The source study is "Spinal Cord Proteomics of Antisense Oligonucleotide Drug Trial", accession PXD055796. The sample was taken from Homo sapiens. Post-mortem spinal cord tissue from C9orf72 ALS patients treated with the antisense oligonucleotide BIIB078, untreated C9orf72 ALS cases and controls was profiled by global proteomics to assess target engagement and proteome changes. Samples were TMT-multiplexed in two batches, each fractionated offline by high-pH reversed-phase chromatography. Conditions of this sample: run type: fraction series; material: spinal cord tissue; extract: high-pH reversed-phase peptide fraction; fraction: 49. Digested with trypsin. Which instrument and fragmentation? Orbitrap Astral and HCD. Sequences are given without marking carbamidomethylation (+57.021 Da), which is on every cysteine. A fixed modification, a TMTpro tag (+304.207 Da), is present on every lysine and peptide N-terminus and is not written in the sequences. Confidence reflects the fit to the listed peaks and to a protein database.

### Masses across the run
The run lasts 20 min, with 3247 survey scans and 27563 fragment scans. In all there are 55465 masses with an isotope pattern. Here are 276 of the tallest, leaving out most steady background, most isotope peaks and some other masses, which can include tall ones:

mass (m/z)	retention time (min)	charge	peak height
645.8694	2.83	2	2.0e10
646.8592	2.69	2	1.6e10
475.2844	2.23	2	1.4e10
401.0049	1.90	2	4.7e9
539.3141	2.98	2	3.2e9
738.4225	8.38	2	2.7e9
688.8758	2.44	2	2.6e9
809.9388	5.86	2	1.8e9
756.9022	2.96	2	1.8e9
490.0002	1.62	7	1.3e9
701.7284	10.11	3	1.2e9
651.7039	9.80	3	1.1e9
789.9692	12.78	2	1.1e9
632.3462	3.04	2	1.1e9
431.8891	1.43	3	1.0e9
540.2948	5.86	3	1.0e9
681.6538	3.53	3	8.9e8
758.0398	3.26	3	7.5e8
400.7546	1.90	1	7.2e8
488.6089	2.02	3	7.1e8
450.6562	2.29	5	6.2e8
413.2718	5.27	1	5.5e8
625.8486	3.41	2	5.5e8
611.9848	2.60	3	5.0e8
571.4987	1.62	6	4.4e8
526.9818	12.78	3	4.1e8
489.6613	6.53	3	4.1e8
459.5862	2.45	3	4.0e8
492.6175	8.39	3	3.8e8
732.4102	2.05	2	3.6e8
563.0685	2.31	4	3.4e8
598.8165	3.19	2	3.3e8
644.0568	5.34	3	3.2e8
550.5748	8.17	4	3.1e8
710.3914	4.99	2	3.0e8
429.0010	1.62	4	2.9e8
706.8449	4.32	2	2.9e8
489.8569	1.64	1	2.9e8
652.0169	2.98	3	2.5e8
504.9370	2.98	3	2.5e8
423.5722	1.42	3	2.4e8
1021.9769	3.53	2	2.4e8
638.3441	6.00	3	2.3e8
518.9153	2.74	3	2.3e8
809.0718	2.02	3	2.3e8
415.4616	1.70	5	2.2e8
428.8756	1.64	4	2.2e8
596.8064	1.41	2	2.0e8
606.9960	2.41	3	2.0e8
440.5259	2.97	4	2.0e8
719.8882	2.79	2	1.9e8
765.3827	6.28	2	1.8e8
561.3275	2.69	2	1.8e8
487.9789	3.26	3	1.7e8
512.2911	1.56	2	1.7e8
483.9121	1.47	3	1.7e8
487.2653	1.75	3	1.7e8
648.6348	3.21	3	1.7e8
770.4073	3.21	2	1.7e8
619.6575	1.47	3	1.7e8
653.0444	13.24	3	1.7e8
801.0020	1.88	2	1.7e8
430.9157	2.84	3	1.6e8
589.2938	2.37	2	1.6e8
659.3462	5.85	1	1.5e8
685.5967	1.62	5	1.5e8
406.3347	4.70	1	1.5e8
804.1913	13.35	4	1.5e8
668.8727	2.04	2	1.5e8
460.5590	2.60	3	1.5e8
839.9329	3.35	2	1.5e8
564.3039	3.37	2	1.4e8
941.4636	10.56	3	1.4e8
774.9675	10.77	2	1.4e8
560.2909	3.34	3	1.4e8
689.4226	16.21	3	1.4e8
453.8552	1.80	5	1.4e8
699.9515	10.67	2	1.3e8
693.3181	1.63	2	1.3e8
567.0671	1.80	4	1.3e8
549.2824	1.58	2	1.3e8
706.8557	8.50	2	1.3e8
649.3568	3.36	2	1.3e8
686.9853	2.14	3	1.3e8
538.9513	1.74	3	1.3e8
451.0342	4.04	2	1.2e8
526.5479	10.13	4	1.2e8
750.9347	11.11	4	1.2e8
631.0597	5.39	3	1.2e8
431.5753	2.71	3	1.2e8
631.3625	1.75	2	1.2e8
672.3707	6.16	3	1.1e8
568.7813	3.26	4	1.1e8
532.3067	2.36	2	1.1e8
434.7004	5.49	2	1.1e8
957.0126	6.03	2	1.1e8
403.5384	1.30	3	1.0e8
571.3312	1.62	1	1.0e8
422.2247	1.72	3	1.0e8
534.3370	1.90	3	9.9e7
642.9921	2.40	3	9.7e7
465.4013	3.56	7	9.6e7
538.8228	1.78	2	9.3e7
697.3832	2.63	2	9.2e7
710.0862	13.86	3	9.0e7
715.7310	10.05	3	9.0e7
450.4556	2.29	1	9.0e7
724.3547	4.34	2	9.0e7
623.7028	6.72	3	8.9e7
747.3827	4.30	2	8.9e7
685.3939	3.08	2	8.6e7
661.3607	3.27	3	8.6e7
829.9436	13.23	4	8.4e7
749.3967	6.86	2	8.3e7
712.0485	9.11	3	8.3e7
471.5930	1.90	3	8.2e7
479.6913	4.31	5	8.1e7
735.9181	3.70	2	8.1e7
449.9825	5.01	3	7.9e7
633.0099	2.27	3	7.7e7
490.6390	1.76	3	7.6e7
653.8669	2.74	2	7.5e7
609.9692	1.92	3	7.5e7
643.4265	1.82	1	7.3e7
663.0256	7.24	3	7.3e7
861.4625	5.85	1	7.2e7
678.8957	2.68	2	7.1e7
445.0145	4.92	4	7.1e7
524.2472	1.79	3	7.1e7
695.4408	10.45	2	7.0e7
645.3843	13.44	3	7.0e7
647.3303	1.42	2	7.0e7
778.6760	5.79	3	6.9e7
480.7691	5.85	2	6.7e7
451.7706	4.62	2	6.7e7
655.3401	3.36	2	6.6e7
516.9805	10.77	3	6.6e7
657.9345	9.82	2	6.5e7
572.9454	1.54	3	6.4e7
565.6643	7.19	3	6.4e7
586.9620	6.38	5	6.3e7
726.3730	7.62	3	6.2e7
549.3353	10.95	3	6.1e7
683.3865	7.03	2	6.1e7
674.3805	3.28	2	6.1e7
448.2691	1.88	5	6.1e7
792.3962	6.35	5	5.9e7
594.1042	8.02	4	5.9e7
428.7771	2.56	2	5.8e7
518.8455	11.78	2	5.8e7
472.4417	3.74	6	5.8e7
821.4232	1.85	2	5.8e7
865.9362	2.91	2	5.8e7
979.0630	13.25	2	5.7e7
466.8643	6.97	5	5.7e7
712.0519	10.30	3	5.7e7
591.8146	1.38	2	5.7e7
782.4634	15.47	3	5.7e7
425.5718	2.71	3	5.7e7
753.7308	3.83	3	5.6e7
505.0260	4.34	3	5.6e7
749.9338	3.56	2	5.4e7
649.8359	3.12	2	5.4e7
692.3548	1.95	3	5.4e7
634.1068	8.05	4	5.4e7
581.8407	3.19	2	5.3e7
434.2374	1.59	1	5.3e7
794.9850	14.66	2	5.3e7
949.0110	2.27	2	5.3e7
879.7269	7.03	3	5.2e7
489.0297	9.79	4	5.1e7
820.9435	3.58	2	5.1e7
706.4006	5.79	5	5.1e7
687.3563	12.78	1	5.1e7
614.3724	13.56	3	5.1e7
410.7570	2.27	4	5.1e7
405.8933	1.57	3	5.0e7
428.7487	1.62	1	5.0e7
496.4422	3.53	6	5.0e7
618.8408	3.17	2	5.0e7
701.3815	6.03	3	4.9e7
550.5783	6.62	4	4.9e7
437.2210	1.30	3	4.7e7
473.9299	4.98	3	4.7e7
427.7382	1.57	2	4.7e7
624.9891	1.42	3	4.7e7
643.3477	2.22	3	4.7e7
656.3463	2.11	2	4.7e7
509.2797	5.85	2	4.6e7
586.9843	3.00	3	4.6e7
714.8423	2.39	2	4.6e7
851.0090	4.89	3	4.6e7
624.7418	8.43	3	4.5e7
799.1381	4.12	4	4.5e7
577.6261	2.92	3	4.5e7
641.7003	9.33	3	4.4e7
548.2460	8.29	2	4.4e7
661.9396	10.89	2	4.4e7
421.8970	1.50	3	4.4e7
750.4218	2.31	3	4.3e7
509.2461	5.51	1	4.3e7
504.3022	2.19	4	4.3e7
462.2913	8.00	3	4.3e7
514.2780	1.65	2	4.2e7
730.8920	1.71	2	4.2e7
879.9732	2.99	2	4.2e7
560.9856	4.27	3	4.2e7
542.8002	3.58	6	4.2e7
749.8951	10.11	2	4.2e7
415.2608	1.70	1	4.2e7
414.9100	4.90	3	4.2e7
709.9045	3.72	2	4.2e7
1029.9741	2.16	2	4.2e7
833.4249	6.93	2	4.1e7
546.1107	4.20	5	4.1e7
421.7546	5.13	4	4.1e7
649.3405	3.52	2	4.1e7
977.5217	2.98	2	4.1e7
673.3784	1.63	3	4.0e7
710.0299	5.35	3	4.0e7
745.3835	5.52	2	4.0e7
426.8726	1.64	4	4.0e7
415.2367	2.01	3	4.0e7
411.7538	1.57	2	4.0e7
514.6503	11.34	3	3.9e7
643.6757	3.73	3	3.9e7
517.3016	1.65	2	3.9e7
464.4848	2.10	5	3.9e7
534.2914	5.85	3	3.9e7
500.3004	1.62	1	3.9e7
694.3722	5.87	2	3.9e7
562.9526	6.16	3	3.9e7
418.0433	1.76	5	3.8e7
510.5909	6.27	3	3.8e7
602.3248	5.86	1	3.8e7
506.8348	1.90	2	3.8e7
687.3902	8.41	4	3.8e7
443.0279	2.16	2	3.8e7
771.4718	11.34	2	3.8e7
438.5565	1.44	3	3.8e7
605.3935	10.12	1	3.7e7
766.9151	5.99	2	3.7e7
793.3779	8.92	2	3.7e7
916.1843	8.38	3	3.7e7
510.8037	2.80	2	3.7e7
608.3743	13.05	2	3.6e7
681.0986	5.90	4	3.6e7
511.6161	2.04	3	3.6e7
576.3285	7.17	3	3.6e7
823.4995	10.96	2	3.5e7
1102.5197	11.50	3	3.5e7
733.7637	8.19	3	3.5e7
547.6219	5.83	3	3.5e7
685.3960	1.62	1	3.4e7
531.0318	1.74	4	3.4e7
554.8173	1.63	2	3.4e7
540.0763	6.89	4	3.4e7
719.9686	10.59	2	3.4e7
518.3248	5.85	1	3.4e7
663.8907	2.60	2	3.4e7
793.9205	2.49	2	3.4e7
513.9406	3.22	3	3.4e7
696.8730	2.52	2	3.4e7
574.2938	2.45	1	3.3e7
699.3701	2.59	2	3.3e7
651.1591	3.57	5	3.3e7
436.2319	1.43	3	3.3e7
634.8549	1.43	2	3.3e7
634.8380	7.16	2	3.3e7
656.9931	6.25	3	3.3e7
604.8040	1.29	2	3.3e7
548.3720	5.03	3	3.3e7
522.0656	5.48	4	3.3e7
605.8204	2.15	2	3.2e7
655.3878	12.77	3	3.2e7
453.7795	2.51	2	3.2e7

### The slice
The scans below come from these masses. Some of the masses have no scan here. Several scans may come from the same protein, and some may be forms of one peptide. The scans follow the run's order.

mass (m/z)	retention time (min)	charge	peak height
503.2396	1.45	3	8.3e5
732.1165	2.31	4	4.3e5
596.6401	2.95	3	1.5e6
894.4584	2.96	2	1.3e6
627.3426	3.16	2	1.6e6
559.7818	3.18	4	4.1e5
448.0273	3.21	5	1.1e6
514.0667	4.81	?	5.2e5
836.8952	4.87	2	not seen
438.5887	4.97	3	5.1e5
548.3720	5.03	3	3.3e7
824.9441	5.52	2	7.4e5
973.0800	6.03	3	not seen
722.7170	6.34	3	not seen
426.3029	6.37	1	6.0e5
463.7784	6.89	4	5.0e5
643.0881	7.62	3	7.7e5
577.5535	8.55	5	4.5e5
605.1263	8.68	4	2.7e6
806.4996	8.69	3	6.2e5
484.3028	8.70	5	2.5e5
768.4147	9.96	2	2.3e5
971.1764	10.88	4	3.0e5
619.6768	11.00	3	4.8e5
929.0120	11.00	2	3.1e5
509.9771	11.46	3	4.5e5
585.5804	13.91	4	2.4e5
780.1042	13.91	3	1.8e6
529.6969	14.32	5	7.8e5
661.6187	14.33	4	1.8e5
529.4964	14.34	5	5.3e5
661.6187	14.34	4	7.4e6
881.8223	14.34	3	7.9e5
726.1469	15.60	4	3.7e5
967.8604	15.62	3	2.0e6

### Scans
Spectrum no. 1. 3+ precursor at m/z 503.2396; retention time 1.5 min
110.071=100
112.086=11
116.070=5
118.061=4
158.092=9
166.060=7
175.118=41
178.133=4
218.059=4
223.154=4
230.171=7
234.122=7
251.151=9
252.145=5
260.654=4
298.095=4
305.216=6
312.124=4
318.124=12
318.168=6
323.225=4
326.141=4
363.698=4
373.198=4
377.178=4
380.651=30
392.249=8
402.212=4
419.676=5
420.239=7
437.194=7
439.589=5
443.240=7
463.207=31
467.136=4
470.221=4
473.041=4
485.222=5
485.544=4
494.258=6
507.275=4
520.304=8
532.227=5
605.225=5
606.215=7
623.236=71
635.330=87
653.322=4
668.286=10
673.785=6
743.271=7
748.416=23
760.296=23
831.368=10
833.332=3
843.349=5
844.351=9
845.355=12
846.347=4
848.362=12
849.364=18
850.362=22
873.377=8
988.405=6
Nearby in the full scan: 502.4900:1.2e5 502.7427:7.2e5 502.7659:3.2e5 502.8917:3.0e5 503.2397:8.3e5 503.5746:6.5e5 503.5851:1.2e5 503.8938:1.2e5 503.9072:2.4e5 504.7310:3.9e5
Hits: {"SQDLHCGACR": 0.99}
From: Protein canopy homolog 2 (CNPY2, Q9Y2B0)
Peak labels: 110.07 immonium H, 112.09 immonium R-NH3, 158.09 y1-NH3+, 175.12 y1+, 218.06 internal CG, 223.15 internal LH-CO, 251.15 internal LH, 298.10 internal HC, 305.22 cleaved tag, 312.12 y5++, 318.12 y2-NH3+, 380.65 y6++, 392.25 b1+, 437.19 y7++, 443.24 b5++, 463.21 y4+, 520.30 b2+, 606.22 y5-NH3+, 623.24 y5+, 635.33 b3+, 743.27 y6-NH3+, 748.42 b4+, 760.30 y6+, 873.38 y7+, 988.41 y8+

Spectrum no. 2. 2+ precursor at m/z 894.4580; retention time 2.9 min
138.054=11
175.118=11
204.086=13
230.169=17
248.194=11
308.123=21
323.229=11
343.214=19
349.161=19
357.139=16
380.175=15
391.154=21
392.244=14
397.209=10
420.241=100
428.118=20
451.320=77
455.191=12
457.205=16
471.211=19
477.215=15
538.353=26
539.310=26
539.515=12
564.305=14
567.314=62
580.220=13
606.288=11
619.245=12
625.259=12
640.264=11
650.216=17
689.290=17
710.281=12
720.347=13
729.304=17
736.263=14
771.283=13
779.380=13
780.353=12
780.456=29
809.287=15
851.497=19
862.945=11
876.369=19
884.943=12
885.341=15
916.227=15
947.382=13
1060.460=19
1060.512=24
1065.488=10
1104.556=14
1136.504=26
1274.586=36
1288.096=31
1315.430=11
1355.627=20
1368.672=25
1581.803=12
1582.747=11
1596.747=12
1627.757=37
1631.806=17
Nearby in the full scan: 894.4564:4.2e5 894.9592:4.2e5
Hits: {"DFPDDNQNSK": 0.99}
From: Gap junction alpha-1 protein (GJA1, P17302)
Peak labels: 392.24 a1+, 420.24 b1+, 451.32 y1+, 538.35 y2+, 539.31 a2+, 567.31 b2+, 780.46 y4+, 1368.67 y9+

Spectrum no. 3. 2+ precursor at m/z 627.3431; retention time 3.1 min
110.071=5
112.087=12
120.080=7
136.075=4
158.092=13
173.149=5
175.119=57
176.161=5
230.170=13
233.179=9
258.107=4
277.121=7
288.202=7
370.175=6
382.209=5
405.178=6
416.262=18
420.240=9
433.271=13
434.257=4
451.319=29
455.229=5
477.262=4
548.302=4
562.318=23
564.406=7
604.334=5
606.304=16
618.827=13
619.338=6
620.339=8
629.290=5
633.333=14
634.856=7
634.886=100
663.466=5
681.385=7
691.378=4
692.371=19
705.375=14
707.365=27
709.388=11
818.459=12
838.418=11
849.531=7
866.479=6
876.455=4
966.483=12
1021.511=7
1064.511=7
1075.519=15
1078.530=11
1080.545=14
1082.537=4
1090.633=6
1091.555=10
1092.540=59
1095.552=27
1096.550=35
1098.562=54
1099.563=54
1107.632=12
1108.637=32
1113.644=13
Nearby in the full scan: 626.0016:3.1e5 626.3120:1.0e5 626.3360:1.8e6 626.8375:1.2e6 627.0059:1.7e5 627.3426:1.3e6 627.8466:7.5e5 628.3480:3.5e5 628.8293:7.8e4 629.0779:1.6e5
Hits: {"QEFEQLR": 0.98}
From: Nexilin (NEXN, Q0ZGT2)
Peak labels: 112.09 immonium R-NH3, 120.08 immonium F, 158.09 y1-NH3+, 175.12 y1+, 288.20 y2+, 405.18 internal FEQ, 416.26 y3+, 433.27 b1+, 562.32 b2+, 618.83 prec-NH3++, 681.39 a3+, 691.38 b3-H2O+, 692.37 y5+, 709.39 b3+, 838.42 b4+, 966.48 b5+

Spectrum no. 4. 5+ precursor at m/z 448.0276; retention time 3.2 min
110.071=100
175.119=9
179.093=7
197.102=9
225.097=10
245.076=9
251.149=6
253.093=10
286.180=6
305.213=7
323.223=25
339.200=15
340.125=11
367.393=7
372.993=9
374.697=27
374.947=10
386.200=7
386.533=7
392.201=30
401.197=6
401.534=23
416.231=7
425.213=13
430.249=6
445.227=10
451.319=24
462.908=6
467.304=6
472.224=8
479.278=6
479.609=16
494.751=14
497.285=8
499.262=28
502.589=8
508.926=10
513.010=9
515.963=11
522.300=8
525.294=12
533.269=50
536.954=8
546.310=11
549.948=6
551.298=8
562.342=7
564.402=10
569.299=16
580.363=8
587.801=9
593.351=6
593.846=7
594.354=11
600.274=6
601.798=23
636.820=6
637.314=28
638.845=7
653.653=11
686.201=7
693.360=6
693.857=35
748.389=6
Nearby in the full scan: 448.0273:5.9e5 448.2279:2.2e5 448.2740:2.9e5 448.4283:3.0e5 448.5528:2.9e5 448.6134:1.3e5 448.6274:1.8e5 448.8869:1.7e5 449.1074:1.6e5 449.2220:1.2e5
Hits: {"RTDLCDHALHISHDEL": 0.85}
From: Protein canopy homolog 2 (CNPY2, Q9Y2B0)
Peak labels: 110.07 immonium H, 305.21 cleaved tag, 339.20 b3++, 340.13 internal SHD, 401.53 b7+++, 425.21 b8+++, 462.91 b9+++, 533.27 b6++, 601.80 b7++, 637.31 b8++, 693.86 b9++

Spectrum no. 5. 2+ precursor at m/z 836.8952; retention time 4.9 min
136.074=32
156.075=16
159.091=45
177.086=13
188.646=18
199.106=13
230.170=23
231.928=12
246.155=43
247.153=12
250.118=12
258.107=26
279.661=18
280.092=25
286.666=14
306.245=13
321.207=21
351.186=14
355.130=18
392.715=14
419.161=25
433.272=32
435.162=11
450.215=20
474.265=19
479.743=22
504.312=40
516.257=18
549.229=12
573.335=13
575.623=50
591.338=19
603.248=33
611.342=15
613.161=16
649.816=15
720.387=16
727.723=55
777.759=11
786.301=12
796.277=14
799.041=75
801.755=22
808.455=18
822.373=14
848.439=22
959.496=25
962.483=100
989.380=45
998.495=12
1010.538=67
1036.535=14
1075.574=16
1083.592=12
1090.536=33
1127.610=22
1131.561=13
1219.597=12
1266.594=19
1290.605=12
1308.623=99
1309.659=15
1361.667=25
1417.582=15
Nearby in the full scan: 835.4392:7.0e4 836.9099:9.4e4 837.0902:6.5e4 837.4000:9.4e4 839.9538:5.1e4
Hits: {"QASEQNWANYSA": 0.99}
From: Gap junction alpha-1 protein (GJA1, P17302)
Peak labels: 136.07 immonium Y, 159.09 immonium W, 177.09 y2+, 433.27 b1+, 504.31 b2+, 573.34 b3-H2O+, 591.34 b3+, 720.39 b4+, 848.44 b5+, 962.48 b6+, 1219.60 b8+

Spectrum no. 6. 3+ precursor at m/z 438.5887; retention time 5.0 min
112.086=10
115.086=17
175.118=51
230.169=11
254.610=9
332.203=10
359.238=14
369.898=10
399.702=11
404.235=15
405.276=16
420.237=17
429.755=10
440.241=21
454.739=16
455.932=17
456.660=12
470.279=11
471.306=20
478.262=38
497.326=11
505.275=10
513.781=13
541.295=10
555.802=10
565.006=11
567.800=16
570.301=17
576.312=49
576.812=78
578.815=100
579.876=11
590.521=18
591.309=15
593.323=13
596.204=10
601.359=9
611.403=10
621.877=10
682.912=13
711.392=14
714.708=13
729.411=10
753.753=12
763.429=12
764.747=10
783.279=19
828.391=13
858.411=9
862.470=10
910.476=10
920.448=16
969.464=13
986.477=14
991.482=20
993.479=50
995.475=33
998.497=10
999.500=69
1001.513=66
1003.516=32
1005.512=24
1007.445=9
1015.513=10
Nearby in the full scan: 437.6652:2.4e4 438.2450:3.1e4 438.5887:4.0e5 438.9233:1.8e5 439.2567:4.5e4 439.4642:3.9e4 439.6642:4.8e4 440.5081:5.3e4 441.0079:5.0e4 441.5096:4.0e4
Hits: unassigned

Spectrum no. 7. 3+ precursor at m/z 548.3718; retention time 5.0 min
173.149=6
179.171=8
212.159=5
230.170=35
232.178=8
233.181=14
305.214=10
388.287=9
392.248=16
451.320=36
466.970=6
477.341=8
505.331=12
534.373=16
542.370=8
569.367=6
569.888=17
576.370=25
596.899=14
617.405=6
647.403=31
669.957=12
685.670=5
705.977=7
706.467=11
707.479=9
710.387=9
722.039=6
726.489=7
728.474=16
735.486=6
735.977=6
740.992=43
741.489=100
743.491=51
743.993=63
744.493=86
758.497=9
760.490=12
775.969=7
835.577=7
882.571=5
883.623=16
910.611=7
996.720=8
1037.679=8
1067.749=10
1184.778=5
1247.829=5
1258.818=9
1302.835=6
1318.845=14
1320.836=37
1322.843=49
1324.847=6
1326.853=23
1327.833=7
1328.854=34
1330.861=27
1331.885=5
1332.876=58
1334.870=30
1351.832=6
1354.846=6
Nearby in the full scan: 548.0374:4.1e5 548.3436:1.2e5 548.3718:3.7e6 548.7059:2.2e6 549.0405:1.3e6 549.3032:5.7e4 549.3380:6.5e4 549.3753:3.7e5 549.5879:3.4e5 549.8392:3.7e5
Hits: {"SLAALKK": 0.99}
From: Histone H1.5 (H1-5, P16401) (or a close relative)
Peak labels: 305.21 cleaved tag, 392.25 b1+, 451.32 y1+, 477.34 a2+, 505.33 b2+, 534.37 y4++, 542.37 prec-H2O+++, 569.89 y5++, 576.37 b3+, 596.90 b6++, 647.40 b4+, 760.49 b5+, 883.62 y2+, 996.72 y3+, 1067.75 y4+

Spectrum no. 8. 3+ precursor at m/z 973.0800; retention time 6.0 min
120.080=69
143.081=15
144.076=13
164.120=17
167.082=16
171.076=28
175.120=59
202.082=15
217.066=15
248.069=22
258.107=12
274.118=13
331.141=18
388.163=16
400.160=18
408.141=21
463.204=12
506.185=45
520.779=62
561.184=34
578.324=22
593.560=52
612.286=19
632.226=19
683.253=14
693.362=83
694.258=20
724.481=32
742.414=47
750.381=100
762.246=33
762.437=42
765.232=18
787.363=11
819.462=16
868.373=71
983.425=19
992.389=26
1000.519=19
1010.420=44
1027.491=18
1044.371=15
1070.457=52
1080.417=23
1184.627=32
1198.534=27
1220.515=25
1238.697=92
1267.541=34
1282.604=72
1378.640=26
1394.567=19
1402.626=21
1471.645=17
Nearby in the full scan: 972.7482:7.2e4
Hits: {"CLDGFEGDGFSCTPSNPCSHPDR picked at isotope +1": 0.80}
From: Stabilin-1 (STAB1, Q9NY15), if the peptide is right
Peak labels: 120.08 immonium F, 175.12 y1+, 578.32 b2+, 693.36 b3+, 694.26 internal PCSHPD, 750.38 b4+, 868.37 y7+, 1198.53 b8+, 1267.54 y11+, 1402.63 b10+, 1471.65 b11-H2O+

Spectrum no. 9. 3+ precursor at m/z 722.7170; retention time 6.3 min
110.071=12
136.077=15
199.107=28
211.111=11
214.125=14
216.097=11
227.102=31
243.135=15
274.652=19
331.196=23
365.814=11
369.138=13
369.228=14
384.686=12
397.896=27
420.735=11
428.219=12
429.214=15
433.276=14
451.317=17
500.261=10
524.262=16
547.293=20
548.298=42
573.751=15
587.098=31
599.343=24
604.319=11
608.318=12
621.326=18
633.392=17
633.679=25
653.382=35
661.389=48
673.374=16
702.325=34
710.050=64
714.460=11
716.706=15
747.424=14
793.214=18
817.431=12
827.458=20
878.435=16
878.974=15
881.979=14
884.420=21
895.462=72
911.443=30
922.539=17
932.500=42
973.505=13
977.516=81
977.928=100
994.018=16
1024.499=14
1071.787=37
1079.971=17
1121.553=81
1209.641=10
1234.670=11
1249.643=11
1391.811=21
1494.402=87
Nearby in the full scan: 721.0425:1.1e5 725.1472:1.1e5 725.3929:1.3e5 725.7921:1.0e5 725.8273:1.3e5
Hits: {"QDLPSSLPEPETQAPPR": 0.99}
From: Protein phosphatase 1F (PPM1F, P49593)
Peak labels: 369.23 y3+, 433.28 b1+, 548.30 b2+, 633.39 a3+, 661.39 b3+, 716.71 prec-H2O+++, 827.46 b5-H2O+, 878.44 y8-NH3+, 895.46 y8+, 932.50 b6+, 1024.50 y9+, 1121.55 y10+

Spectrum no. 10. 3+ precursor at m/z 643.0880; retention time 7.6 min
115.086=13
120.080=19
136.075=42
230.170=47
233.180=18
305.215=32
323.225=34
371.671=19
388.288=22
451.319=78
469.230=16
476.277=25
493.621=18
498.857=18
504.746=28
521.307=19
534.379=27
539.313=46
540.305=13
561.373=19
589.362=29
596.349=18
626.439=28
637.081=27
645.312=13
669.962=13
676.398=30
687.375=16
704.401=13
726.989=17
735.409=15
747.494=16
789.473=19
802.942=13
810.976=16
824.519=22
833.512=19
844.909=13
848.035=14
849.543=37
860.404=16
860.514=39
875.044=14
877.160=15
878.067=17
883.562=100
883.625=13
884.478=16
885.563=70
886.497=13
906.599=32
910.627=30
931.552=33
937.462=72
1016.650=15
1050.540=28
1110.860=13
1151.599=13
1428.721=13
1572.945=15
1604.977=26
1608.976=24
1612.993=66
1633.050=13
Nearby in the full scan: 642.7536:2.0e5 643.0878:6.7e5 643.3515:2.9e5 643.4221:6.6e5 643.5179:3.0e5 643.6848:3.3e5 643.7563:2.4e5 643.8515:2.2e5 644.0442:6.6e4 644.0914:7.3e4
Against scan 7, this peptide measures about 284.15 Da heavier. The peaks in common include scan 7's y1+, y2+ and y4++. Shifted by that mass: scan 7's b1+ to 676.40 (b4+ here), b2+ to 789.47 (b5+ here), b3+ to 860.51 (b6+ here), b4+ to 931.55 (b7+ here).
Hits: {"NGLSLAALKK": 0.99}
From: Histone H1.5 (H1-5, P16401)
Peak labels: 305.22 cleaved tag, 451.32 y1+, 476.28 b2+, 498.86 y3++, 534.38 y4++, 561.37 a3+, 589.36 b3+, 626.44 y6++, 637.08 prec-H2O+++, 669.96 y7++, 676.40 b4+, 789.47 b5+, 860.51 b6+, 883.63 y2+, 931.55 b7+

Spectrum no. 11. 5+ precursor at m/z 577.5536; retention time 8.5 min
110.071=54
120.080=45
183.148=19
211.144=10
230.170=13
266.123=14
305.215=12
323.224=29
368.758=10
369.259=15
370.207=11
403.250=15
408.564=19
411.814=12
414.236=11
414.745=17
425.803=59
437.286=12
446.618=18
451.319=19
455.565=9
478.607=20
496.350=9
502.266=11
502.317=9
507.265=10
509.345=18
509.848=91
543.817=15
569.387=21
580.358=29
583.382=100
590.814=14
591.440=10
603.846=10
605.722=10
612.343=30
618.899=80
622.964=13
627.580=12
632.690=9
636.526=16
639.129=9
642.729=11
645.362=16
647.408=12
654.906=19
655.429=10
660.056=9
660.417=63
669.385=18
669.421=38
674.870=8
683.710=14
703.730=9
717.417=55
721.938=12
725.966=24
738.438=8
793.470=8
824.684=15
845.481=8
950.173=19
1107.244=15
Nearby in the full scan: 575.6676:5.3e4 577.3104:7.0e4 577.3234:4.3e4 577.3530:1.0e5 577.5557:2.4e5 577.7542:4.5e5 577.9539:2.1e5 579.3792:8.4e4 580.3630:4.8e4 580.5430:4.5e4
Hits: {"KLPAFATIPIHQLQHEK": 0.99}
From: E3 ubiquitin-protein ligase ZNF598 (ZNF598, Q86UK7)
Peak labels: 110.07 immonium H, 120.08 immonium F, 183.15 internal LP-CO, 211.14 internal LP, 266.12 internal HQ, 305.22 cleaved tag, 369.26 b1++, 370.21 internal QLQ, 408.56 y7+++, 414.24 y4-H2O++, 425.80 b2++, 451.32 y1+, 478.61 y9+++, 507.27 internal HQLQ, 509.85 b4++, 543.82 y6++, 580.36 y2+, 583.38 b5++, 612.34 y7++, 618.90 b6++, 642.73 b12+++, 660.42 b7-H2O++, 669.42 b7++, 717.42 y3+, 725.97 b8++, 845.48 y4+

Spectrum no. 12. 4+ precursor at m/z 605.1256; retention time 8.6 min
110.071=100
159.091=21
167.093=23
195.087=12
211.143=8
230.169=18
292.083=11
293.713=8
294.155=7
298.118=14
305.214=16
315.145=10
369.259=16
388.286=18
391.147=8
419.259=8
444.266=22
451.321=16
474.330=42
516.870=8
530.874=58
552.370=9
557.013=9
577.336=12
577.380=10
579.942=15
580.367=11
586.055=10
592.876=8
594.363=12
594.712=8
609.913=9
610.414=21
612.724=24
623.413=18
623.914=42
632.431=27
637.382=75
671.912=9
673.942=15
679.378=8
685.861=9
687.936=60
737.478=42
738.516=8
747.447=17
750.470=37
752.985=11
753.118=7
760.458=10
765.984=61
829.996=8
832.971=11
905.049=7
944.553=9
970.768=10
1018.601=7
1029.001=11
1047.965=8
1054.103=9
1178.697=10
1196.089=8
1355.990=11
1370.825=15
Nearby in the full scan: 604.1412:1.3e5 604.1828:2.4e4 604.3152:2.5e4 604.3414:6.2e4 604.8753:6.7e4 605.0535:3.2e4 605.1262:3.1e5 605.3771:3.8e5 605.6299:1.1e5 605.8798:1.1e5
Hits: {"KPLLWQVGHLGEK": 0.99}
From: Fatty acid 2-hydroxylase (FA2H, Q7L5A8)
Peak labels: 110.07 immonium H, 159.09 immonium W, 167.09 internal GH-CO, 195.09 internal GH, 211.14 internal PL, 294.16 internal VGH, 305.21 cleaved tag, 315.15 internal WQ, 369.26 b1++, 444.27 y5++, 451.32 y1+, 474.33 b3++, 530.87 b4++, 577.34 y8-H2O++, 580.37 y2+, 594.36 b10+++, 623.91 b5++, 637.38 y3+, 679.38 y9++, 687.94 b6++, 737.48 b7++, 750.47 y4+, 765.98 b8++, 944.55 y6+

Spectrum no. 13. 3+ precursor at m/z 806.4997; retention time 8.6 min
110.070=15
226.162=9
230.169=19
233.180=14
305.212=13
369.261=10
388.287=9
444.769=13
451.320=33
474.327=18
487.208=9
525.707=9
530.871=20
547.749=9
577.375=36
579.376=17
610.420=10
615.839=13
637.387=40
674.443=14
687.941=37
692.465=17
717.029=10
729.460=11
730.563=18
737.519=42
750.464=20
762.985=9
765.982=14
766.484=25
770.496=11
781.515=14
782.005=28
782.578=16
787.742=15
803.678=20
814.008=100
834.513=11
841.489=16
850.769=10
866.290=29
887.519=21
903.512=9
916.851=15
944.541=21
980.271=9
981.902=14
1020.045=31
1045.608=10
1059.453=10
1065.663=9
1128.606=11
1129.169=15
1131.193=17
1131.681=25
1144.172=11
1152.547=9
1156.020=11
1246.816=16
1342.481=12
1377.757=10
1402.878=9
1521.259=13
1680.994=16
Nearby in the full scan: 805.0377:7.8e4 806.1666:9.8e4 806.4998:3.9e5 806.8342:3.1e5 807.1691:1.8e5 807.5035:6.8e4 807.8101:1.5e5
The same neutral mass as scan 12, at another charge and at about the same time. Shared peaks include scan 12's b3++, b4++, b6++, b8++, y1+, y3+, y4+ and y6+.
Hits: {"KPLLWQVGHLGEK": 0.99}
From: Fatty acid 2-hydroxylase (FA2H, Q7L5A8)
Peak labels: 110.07 immonium H, 226.16 y1++, 305.21 cleaved tag, 369.26 b1++, 451.32 y1+, 474.33 b3++, 530.87 b4++, 637.39 y3+, 687.94 b6++, 737.52 b1+, 750.46 y4+, 765.98 b8++, 766.48 b8++ M+1, 834.51 b9++, 887.52 y5+, 944.54 y6+, 1246.82 b5+, 1680.99 y12+

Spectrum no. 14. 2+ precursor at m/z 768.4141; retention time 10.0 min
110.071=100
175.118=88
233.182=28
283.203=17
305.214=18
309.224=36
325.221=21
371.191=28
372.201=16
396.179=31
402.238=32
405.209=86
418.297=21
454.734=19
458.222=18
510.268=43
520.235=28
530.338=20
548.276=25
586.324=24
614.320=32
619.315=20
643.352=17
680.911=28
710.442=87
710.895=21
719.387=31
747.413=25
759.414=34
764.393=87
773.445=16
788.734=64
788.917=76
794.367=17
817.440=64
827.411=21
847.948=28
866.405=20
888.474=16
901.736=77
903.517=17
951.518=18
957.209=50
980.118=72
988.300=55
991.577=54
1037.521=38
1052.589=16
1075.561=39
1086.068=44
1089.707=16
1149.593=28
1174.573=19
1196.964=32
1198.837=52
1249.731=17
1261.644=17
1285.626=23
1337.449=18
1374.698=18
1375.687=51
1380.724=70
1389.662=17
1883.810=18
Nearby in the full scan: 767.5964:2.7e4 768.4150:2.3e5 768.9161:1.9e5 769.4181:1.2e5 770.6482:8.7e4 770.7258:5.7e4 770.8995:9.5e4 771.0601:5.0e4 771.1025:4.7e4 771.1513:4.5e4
Hits: {"DLADALLDTER": 0.65}
From: Autophagy-related protein 2 homolog A (ATG2A, Q2TAZ0), if the peptide is right
Peak labels: 175.12 y1+, 305.21 cleaved tag, 405.21 y3+, 458.22 y8-NH3++, 520.24 y4+, 719.39 b4+, 759.41 prec-H2O++, 817.44 y7+, 903.52 b6+

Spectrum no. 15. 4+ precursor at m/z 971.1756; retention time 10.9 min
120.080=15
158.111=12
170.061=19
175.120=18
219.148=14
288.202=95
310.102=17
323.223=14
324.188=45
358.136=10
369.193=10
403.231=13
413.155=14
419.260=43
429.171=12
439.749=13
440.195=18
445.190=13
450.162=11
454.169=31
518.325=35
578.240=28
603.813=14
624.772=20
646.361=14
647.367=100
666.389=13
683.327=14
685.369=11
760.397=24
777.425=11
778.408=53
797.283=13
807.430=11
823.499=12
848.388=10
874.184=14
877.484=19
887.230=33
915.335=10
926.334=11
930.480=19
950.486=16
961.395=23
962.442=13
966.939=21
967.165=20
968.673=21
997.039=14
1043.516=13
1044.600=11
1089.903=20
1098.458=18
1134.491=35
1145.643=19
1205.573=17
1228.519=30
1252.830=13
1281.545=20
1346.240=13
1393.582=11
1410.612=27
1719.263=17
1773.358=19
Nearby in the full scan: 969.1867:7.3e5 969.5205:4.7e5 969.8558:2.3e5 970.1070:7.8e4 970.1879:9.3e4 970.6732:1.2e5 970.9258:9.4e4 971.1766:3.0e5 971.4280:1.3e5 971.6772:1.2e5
Hits: {"NVEMVEGDQGQM[Oxidation]CINMEWGAFGDNGCLDDIR picked at isotope +1": 0.45, "NVEMVEGDQGQMCINM[Oxidation]EWGAFGDNGCLDDIR picked at isotope +1": 0.45}
The site of the modification is ambiguous.
From: Hexokinase-1 (HK1, P19367)
Peak labels (best match): 120.08 immonium F, 175.12 y1+, 288.20 y2+, 358.14 internal GDQG, 403.23 y3+, 419.26 b1+, 429.17 internal DQGQ, 518.33 b2+, 647.37 b3+, 760.40 b4-H2O+, 778.41 b4+, 848.39 y7+, 877.48 b5+, 962.44 y8+, 1134.49 y10+, 1281.55 y11+

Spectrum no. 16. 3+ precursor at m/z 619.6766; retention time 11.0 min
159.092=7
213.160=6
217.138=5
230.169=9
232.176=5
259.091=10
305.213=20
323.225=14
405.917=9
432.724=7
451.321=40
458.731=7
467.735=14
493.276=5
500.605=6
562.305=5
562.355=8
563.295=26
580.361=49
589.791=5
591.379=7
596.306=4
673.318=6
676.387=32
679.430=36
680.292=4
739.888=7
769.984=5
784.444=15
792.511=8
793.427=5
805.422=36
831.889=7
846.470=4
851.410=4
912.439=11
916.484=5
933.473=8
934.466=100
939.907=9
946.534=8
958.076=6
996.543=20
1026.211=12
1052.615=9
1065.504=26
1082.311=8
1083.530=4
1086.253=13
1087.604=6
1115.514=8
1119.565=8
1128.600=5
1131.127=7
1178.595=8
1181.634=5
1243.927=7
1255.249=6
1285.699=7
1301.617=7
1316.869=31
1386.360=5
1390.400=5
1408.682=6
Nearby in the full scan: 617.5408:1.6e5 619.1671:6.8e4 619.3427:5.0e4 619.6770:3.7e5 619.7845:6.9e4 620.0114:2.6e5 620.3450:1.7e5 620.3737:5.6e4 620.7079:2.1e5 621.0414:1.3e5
Hits: {"EELEEMLVEK": 0.99}
From: Small ribosomal subunit protein uS9m (MRPS9, P82933)
Peak labels: 213.16 internal LV, 259.09 internal EE, 305.21 cleaved tag, 451.32 y1+, 562.36 y2-H2O+, 563.30 b2+, 580.36 y2+, 676.39 b3+, 679.43 y3+, 792.51 y4+, 805.42 b4+, 934.47 b5+, 1065.50 b6+, 1178.60 b7+, 1181.63 y7+

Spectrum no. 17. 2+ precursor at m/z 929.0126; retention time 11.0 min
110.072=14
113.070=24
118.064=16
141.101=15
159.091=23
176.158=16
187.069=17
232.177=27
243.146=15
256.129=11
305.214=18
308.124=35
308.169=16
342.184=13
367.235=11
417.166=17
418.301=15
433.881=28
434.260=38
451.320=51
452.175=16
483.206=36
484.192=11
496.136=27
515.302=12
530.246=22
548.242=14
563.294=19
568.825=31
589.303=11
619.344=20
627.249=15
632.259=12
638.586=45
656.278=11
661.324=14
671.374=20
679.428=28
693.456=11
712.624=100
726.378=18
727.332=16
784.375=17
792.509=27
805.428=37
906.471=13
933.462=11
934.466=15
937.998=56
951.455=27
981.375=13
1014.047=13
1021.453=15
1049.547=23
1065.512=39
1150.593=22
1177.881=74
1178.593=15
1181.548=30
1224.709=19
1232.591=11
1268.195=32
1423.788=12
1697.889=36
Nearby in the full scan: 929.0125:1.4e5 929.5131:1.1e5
The same neutral mass as scan 16, at another charge and at about the same time. Recurring here: scan 16's b2+, b4+, b5+, b6+, b7+, y1+, y3+ and y4+.
Hits: {"EELEEMLVEK": 0.99}
From: Small ribosomal subunit protein uS9m (MRPS9, P82933)
Peak labels: 305.21 cleaved tag, 434.26 b1+, 451.32 y1+, 563.29 b2+, 679.43 y3+, 792.51 y4+, 805.43 b4+, 906.47 a5+, 934.47 b5+, 1065.51 b6+, 1150.59 a7+, 1178.59 b7+, 1423.79 y9+

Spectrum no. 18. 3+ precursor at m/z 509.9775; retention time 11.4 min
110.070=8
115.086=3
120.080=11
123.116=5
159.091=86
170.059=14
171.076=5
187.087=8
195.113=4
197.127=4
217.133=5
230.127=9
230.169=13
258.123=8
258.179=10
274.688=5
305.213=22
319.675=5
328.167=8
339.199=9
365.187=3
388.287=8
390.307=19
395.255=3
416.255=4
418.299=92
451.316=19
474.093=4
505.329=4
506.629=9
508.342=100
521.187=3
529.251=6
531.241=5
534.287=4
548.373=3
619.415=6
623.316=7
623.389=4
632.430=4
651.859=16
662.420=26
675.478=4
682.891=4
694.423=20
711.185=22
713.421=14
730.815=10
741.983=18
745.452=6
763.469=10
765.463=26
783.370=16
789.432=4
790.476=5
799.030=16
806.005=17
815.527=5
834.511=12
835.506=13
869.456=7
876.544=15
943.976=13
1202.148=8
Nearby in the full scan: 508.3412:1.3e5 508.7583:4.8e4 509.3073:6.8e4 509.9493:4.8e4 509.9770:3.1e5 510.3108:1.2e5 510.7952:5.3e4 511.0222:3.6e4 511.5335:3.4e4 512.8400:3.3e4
Hits: {"IPFTAWGK": 0.99}
From: Anoctamin-6 (ANO6, Q4KMQ2)
Peak labels: 120.08 immonium F, 159.09 immonium W, 230.13 internal AW-CO, 258.12 internal AW, 305.21 cleaved tag, 339.20 y3-NH3++, 390.31 a1+, 418.30 b1+, 451.32 y1+, 508.34 y2+, 662.42 b3+, 694.42 y3+, 745.45 b4-H2O+, 763.47 b4+, 765.46 y4+, 834.51 b5+

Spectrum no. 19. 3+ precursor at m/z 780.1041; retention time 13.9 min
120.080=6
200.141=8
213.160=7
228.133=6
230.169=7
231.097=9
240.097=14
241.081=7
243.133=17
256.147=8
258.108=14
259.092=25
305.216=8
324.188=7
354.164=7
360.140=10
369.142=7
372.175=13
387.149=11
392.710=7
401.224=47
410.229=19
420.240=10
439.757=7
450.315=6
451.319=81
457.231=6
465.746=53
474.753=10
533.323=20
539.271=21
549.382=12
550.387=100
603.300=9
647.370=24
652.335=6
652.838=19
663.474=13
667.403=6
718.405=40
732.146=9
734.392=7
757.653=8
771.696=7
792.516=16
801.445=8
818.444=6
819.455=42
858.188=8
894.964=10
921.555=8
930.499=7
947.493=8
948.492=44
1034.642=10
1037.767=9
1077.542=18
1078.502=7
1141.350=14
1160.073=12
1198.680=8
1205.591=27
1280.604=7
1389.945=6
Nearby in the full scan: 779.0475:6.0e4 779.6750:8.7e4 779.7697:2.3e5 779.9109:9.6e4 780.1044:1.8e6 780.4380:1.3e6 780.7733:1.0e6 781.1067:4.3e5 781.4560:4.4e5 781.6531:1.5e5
Hits: {"DINATEEQVLEEIVK": 0.99}
From: Acyl-CoA synthetase short-chain family member 3, mitochondrial (ACSS3, Q9H6R3)
Peak labels: 200.14 internal IN-CO, 213.16 internal VL, 228.13 internal IN, 231.10 internal TE, 240.10 internal EQ-H2O, 241.08 internal EE-H2O, 243.13 internal LE, 258.11 internal EQ, 259.09 internal EE, 305.22 cleaved tag, 354.16 internal LEE-H2O, 360.14 internal TEE, 369.14 internal EEQ-H2O, 372.18 internal LEE, 387.15 internal EEQ, 420.24 b1+, 451.32 y1+, 533.32 b2+, 550.39 y2+, 647.37 b3+, 663.47 y3+, 718.41 b4+, 792.52 y4+, 801.45 b5-H2O+, 819.46 b5+, 921.56 y5+, 930.50 b6-H2O+, 948.49 b6+, 1034.64 y6+, 1077.54 b7+, 1205.59 b8+

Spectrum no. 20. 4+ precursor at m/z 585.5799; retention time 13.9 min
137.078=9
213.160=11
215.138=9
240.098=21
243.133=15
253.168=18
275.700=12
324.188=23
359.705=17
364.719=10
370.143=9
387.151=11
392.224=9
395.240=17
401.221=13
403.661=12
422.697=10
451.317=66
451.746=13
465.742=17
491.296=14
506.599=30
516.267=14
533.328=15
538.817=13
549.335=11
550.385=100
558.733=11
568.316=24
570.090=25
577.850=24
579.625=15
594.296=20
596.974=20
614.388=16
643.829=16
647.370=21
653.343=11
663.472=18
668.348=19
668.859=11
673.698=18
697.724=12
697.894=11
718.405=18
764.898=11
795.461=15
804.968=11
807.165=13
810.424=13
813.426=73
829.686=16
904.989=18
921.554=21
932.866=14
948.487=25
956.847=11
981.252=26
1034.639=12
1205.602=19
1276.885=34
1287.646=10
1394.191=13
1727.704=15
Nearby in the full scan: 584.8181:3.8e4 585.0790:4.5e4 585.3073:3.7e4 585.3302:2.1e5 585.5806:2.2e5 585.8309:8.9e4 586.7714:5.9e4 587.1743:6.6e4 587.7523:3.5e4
Hits: {"DINATEEQVLEEIVK picked at isotope +1": 0.99}
From: Acyl-CoA synthetase short-chain family member 3, mitochondrial (ACSS3, Q9H6R3)
Peak labels: 275.70 y2++, 387.15 internal EEQ, 451.32 y1+, 533.33 b2+, 550.39 y2+, 647.37 b3+, 663.47 y3+, 718.41 b4+, 921.55 y5+, 948.49 b6+, 1034.64 y6+, 1205.60 b8+, 1287.65 b9-NH3+

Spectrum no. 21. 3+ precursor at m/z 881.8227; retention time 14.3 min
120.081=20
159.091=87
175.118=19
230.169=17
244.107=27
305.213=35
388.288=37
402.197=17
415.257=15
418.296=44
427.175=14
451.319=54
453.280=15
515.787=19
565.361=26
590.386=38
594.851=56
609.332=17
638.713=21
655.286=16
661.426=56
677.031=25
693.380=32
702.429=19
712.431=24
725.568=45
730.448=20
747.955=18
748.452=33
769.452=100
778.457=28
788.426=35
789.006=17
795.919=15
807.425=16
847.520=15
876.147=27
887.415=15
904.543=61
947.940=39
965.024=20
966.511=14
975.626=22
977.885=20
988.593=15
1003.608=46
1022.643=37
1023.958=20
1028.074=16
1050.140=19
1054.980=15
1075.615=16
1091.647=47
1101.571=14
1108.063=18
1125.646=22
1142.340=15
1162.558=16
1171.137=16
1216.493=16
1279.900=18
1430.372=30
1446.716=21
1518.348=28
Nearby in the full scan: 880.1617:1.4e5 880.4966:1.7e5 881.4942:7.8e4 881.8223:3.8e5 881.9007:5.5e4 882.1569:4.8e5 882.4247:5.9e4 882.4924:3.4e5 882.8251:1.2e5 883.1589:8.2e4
Hits: {"LTAASVGVQGSGWGWLGFNK": 0.99}
From: Superoxide dismutase [Mn], mitochondrial (SOD2, P04179)
Peak labels: 120.08 immonium F, 159.09 immonium W, 305.21 cleaved tag, 418.30 b1+, 451.32 y1+, 565.36 y2+, 590.39 b3+, 661.43 b4+, 712.43 y3+, 730.45 b5-H2O+, 748.45 b5+, 769.45 y4+, 847.52 b6+, 876.15 prec-NH3+++, 904.54 b7+, 1003.61 b8+, 1125.65 y7+

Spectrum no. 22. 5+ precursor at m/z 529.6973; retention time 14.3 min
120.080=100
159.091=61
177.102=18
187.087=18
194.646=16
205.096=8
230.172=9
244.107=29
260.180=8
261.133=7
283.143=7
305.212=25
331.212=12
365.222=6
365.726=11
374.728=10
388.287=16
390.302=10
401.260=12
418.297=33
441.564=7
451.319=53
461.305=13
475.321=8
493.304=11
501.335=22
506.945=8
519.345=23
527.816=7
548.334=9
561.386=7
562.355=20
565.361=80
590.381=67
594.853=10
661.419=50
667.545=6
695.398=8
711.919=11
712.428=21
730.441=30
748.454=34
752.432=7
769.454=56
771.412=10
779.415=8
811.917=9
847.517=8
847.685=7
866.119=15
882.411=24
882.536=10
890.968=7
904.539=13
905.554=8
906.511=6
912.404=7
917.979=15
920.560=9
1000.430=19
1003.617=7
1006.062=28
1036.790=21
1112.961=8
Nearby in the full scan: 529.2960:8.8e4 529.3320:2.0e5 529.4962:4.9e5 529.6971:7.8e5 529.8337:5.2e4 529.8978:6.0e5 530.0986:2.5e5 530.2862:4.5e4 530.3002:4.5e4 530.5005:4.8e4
Hits: {"LTAASVGVQGSGWGWLGFNK picked at isotope +1": 0.99}
From: Superoxide dismutase [Mn], mitochondrial (SOD2, P04179)
Peak labels: 120.08 immonium F, 159.09 immonium W, 177.10 internal GF-CO, 205.10 internal GF, 244.11 internal GW, 305.21 cleaved tag, 390.30 a1+, 418.30 b1+, 451.32 y1+, 501.34 b2-H2O+, 519.35 b2+, 548.33 y2-NH3+, 565.36 y2+, 590.38 b3+, 661.42 b4+, 695.40 y3-NH3+, 712.43 y3+, 730.44 b5-H2O+, 748.45 b5+, 769.45 y4+, 811.92 y12-H2O++, 847.52 b6+, 882.54 y5+, 904.54 b7+, 1003.62 b8+

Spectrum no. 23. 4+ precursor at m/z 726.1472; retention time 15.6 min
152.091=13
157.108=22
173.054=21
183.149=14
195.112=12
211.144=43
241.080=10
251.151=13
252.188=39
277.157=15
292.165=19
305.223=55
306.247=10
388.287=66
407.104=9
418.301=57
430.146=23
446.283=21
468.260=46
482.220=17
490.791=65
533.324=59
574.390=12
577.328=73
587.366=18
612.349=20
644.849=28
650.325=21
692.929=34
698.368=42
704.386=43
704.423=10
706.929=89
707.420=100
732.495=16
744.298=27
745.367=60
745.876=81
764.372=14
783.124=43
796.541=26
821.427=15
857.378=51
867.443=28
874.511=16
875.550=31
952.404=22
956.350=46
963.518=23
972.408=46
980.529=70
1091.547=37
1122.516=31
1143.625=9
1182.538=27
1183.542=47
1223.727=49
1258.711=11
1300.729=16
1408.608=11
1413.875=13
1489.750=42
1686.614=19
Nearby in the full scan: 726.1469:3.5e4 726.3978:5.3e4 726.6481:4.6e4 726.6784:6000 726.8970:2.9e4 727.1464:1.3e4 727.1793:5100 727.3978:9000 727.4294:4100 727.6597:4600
Hits: {"LDGNYLKPPIPLDLMMCFR": 0.99}
From: Prolargin (PRELP, P51888)
Peak labels: 157.11 y1-H2O+, 418.30 b1+, 482.22 y3+, 533.32 b2+, 704.39 b4+, 706.93 b7++, 744.30 y5+, 745.37 y12++, 857.38 y6+, 867.44 b5+, 963.52 b6-NH3+, 972.41 y7+, 980.53 b6+, 1182.54 y9+, 1489.75 y12+

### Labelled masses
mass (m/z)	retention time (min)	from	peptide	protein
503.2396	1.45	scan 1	SQDLHCGACR	CNPY2
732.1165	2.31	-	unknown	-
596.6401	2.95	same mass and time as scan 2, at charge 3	DFPDDNQNSK	GJA1
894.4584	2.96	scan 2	DFPDDNQNSK	GJA1
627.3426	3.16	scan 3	QEFEQLR	NEXN
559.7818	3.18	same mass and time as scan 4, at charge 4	RTDLCDHALHISHDEL	CNPY2
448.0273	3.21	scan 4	RTDLCDHALHISHDEL	CNPY2
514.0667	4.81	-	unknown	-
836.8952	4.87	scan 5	QASEQNWANYSA	GJA1
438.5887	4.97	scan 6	unknown	-
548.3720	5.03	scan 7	SLAALKK	H1-5 (or a close relative)
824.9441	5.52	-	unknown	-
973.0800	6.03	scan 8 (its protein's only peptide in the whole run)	CLDGFEGDGFSCTPSNPCSHPDR picked at isotope +1 (uncertain)	STAB1, if the peptide is right (rests on one peptide)
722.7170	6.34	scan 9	QDLPSSLPEPETQAPPR	PPM1F
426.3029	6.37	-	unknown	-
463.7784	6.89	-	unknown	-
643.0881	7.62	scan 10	NGLSLAALKK	H1-5
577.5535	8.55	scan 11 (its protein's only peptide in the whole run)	KLPAFATIPIHQLQHEK	ZNF598 (rests on one peptide)
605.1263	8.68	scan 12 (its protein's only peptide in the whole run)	KPLLWQVGHLGEK	FA2H (rests on one peptide)
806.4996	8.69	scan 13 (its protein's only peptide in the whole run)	KPLLWQVGHLGEK	FA2H (rests on one peptide)
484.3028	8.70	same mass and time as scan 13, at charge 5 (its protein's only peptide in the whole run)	KPLLWQVGHLGEK	FA2H (rests on one peptide)
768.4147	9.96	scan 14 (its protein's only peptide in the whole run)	DLADALLDTER (uncertain)	ATG2A, if the peptide is right (rests on one peptide)
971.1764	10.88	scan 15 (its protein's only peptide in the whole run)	NVEMVEGDQGQM[Oxidation]CINMEWGAFGDNGCLDDIR picked at isotope +1 (site uncertain)	HK1 (rests on one peptide)
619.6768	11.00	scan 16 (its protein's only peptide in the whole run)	EELEEMLVEK	MRPS9 (rests on one peptide)
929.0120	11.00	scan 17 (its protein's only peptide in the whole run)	EELEEMLVEK	MRPS9 (rests on one peptide)
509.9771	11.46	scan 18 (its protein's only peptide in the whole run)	IPFTAWGK	ANO6 (rests on one peptide)
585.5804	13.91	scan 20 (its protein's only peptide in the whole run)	DINATEEQVLEEIVK picked at isotope +1	ACSS3 (rests on one peptide)
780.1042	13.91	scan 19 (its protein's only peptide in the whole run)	DINATEEQVLEEIVK	ACSS3 (rests on one peptide)
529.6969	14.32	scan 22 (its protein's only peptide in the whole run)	LTAASVGVQGSGWGWLGFNK picked at isotope +1	SOD2 (rests on one peptide)
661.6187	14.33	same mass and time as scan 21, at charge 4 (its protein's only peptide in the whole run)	LTAASVGVQGSGWGWLGFNK	SOD2 (rests on one peptide)
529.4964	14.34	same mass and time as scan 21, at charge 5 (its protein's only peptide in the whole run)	LTAASVGVQGSGWGWLGFNK	SOD2 (rests on one peptide)
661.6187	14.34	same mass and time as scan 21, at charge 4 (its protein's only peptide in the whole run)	LTAASVGVQGSGWGWLGFNK	SOD2 (rests on one peptide)
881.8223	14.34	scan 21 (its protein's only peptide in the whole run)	LTAASVGVQGSGWGWLGFNK	SOD2 (rests on one peptide)
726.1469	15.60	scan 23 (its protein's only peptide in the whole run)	LDGNYLKPPIPLDLMMCFR	PRELP (rests on one peptide)
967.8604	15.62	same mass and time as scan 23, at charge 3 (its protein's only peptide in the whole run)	LDGNYLKPPIPLDLMMCFR	PRELP (rests on one peptide)

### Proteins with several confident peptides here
- Scans 1 and 4: 2 peptides of Protein canopy homolog 2 (CNPY2, Q9Y2B0). These scans cover residues 23-32 and 167-182 of its 182 residues.
- Scans 2 and 5: 2 peptides of Gap junction alpha-1 protein (GJA1, P17302). These scans cover residues 304-315 and 336-345 of its 382 residues.
- Scans 7 and 10: 2 peptides of Histone H1.5 (H1-5, P16401). These scans cover residues 58-67 of its 226 residues. 1 of the peptides could also come from a close relative.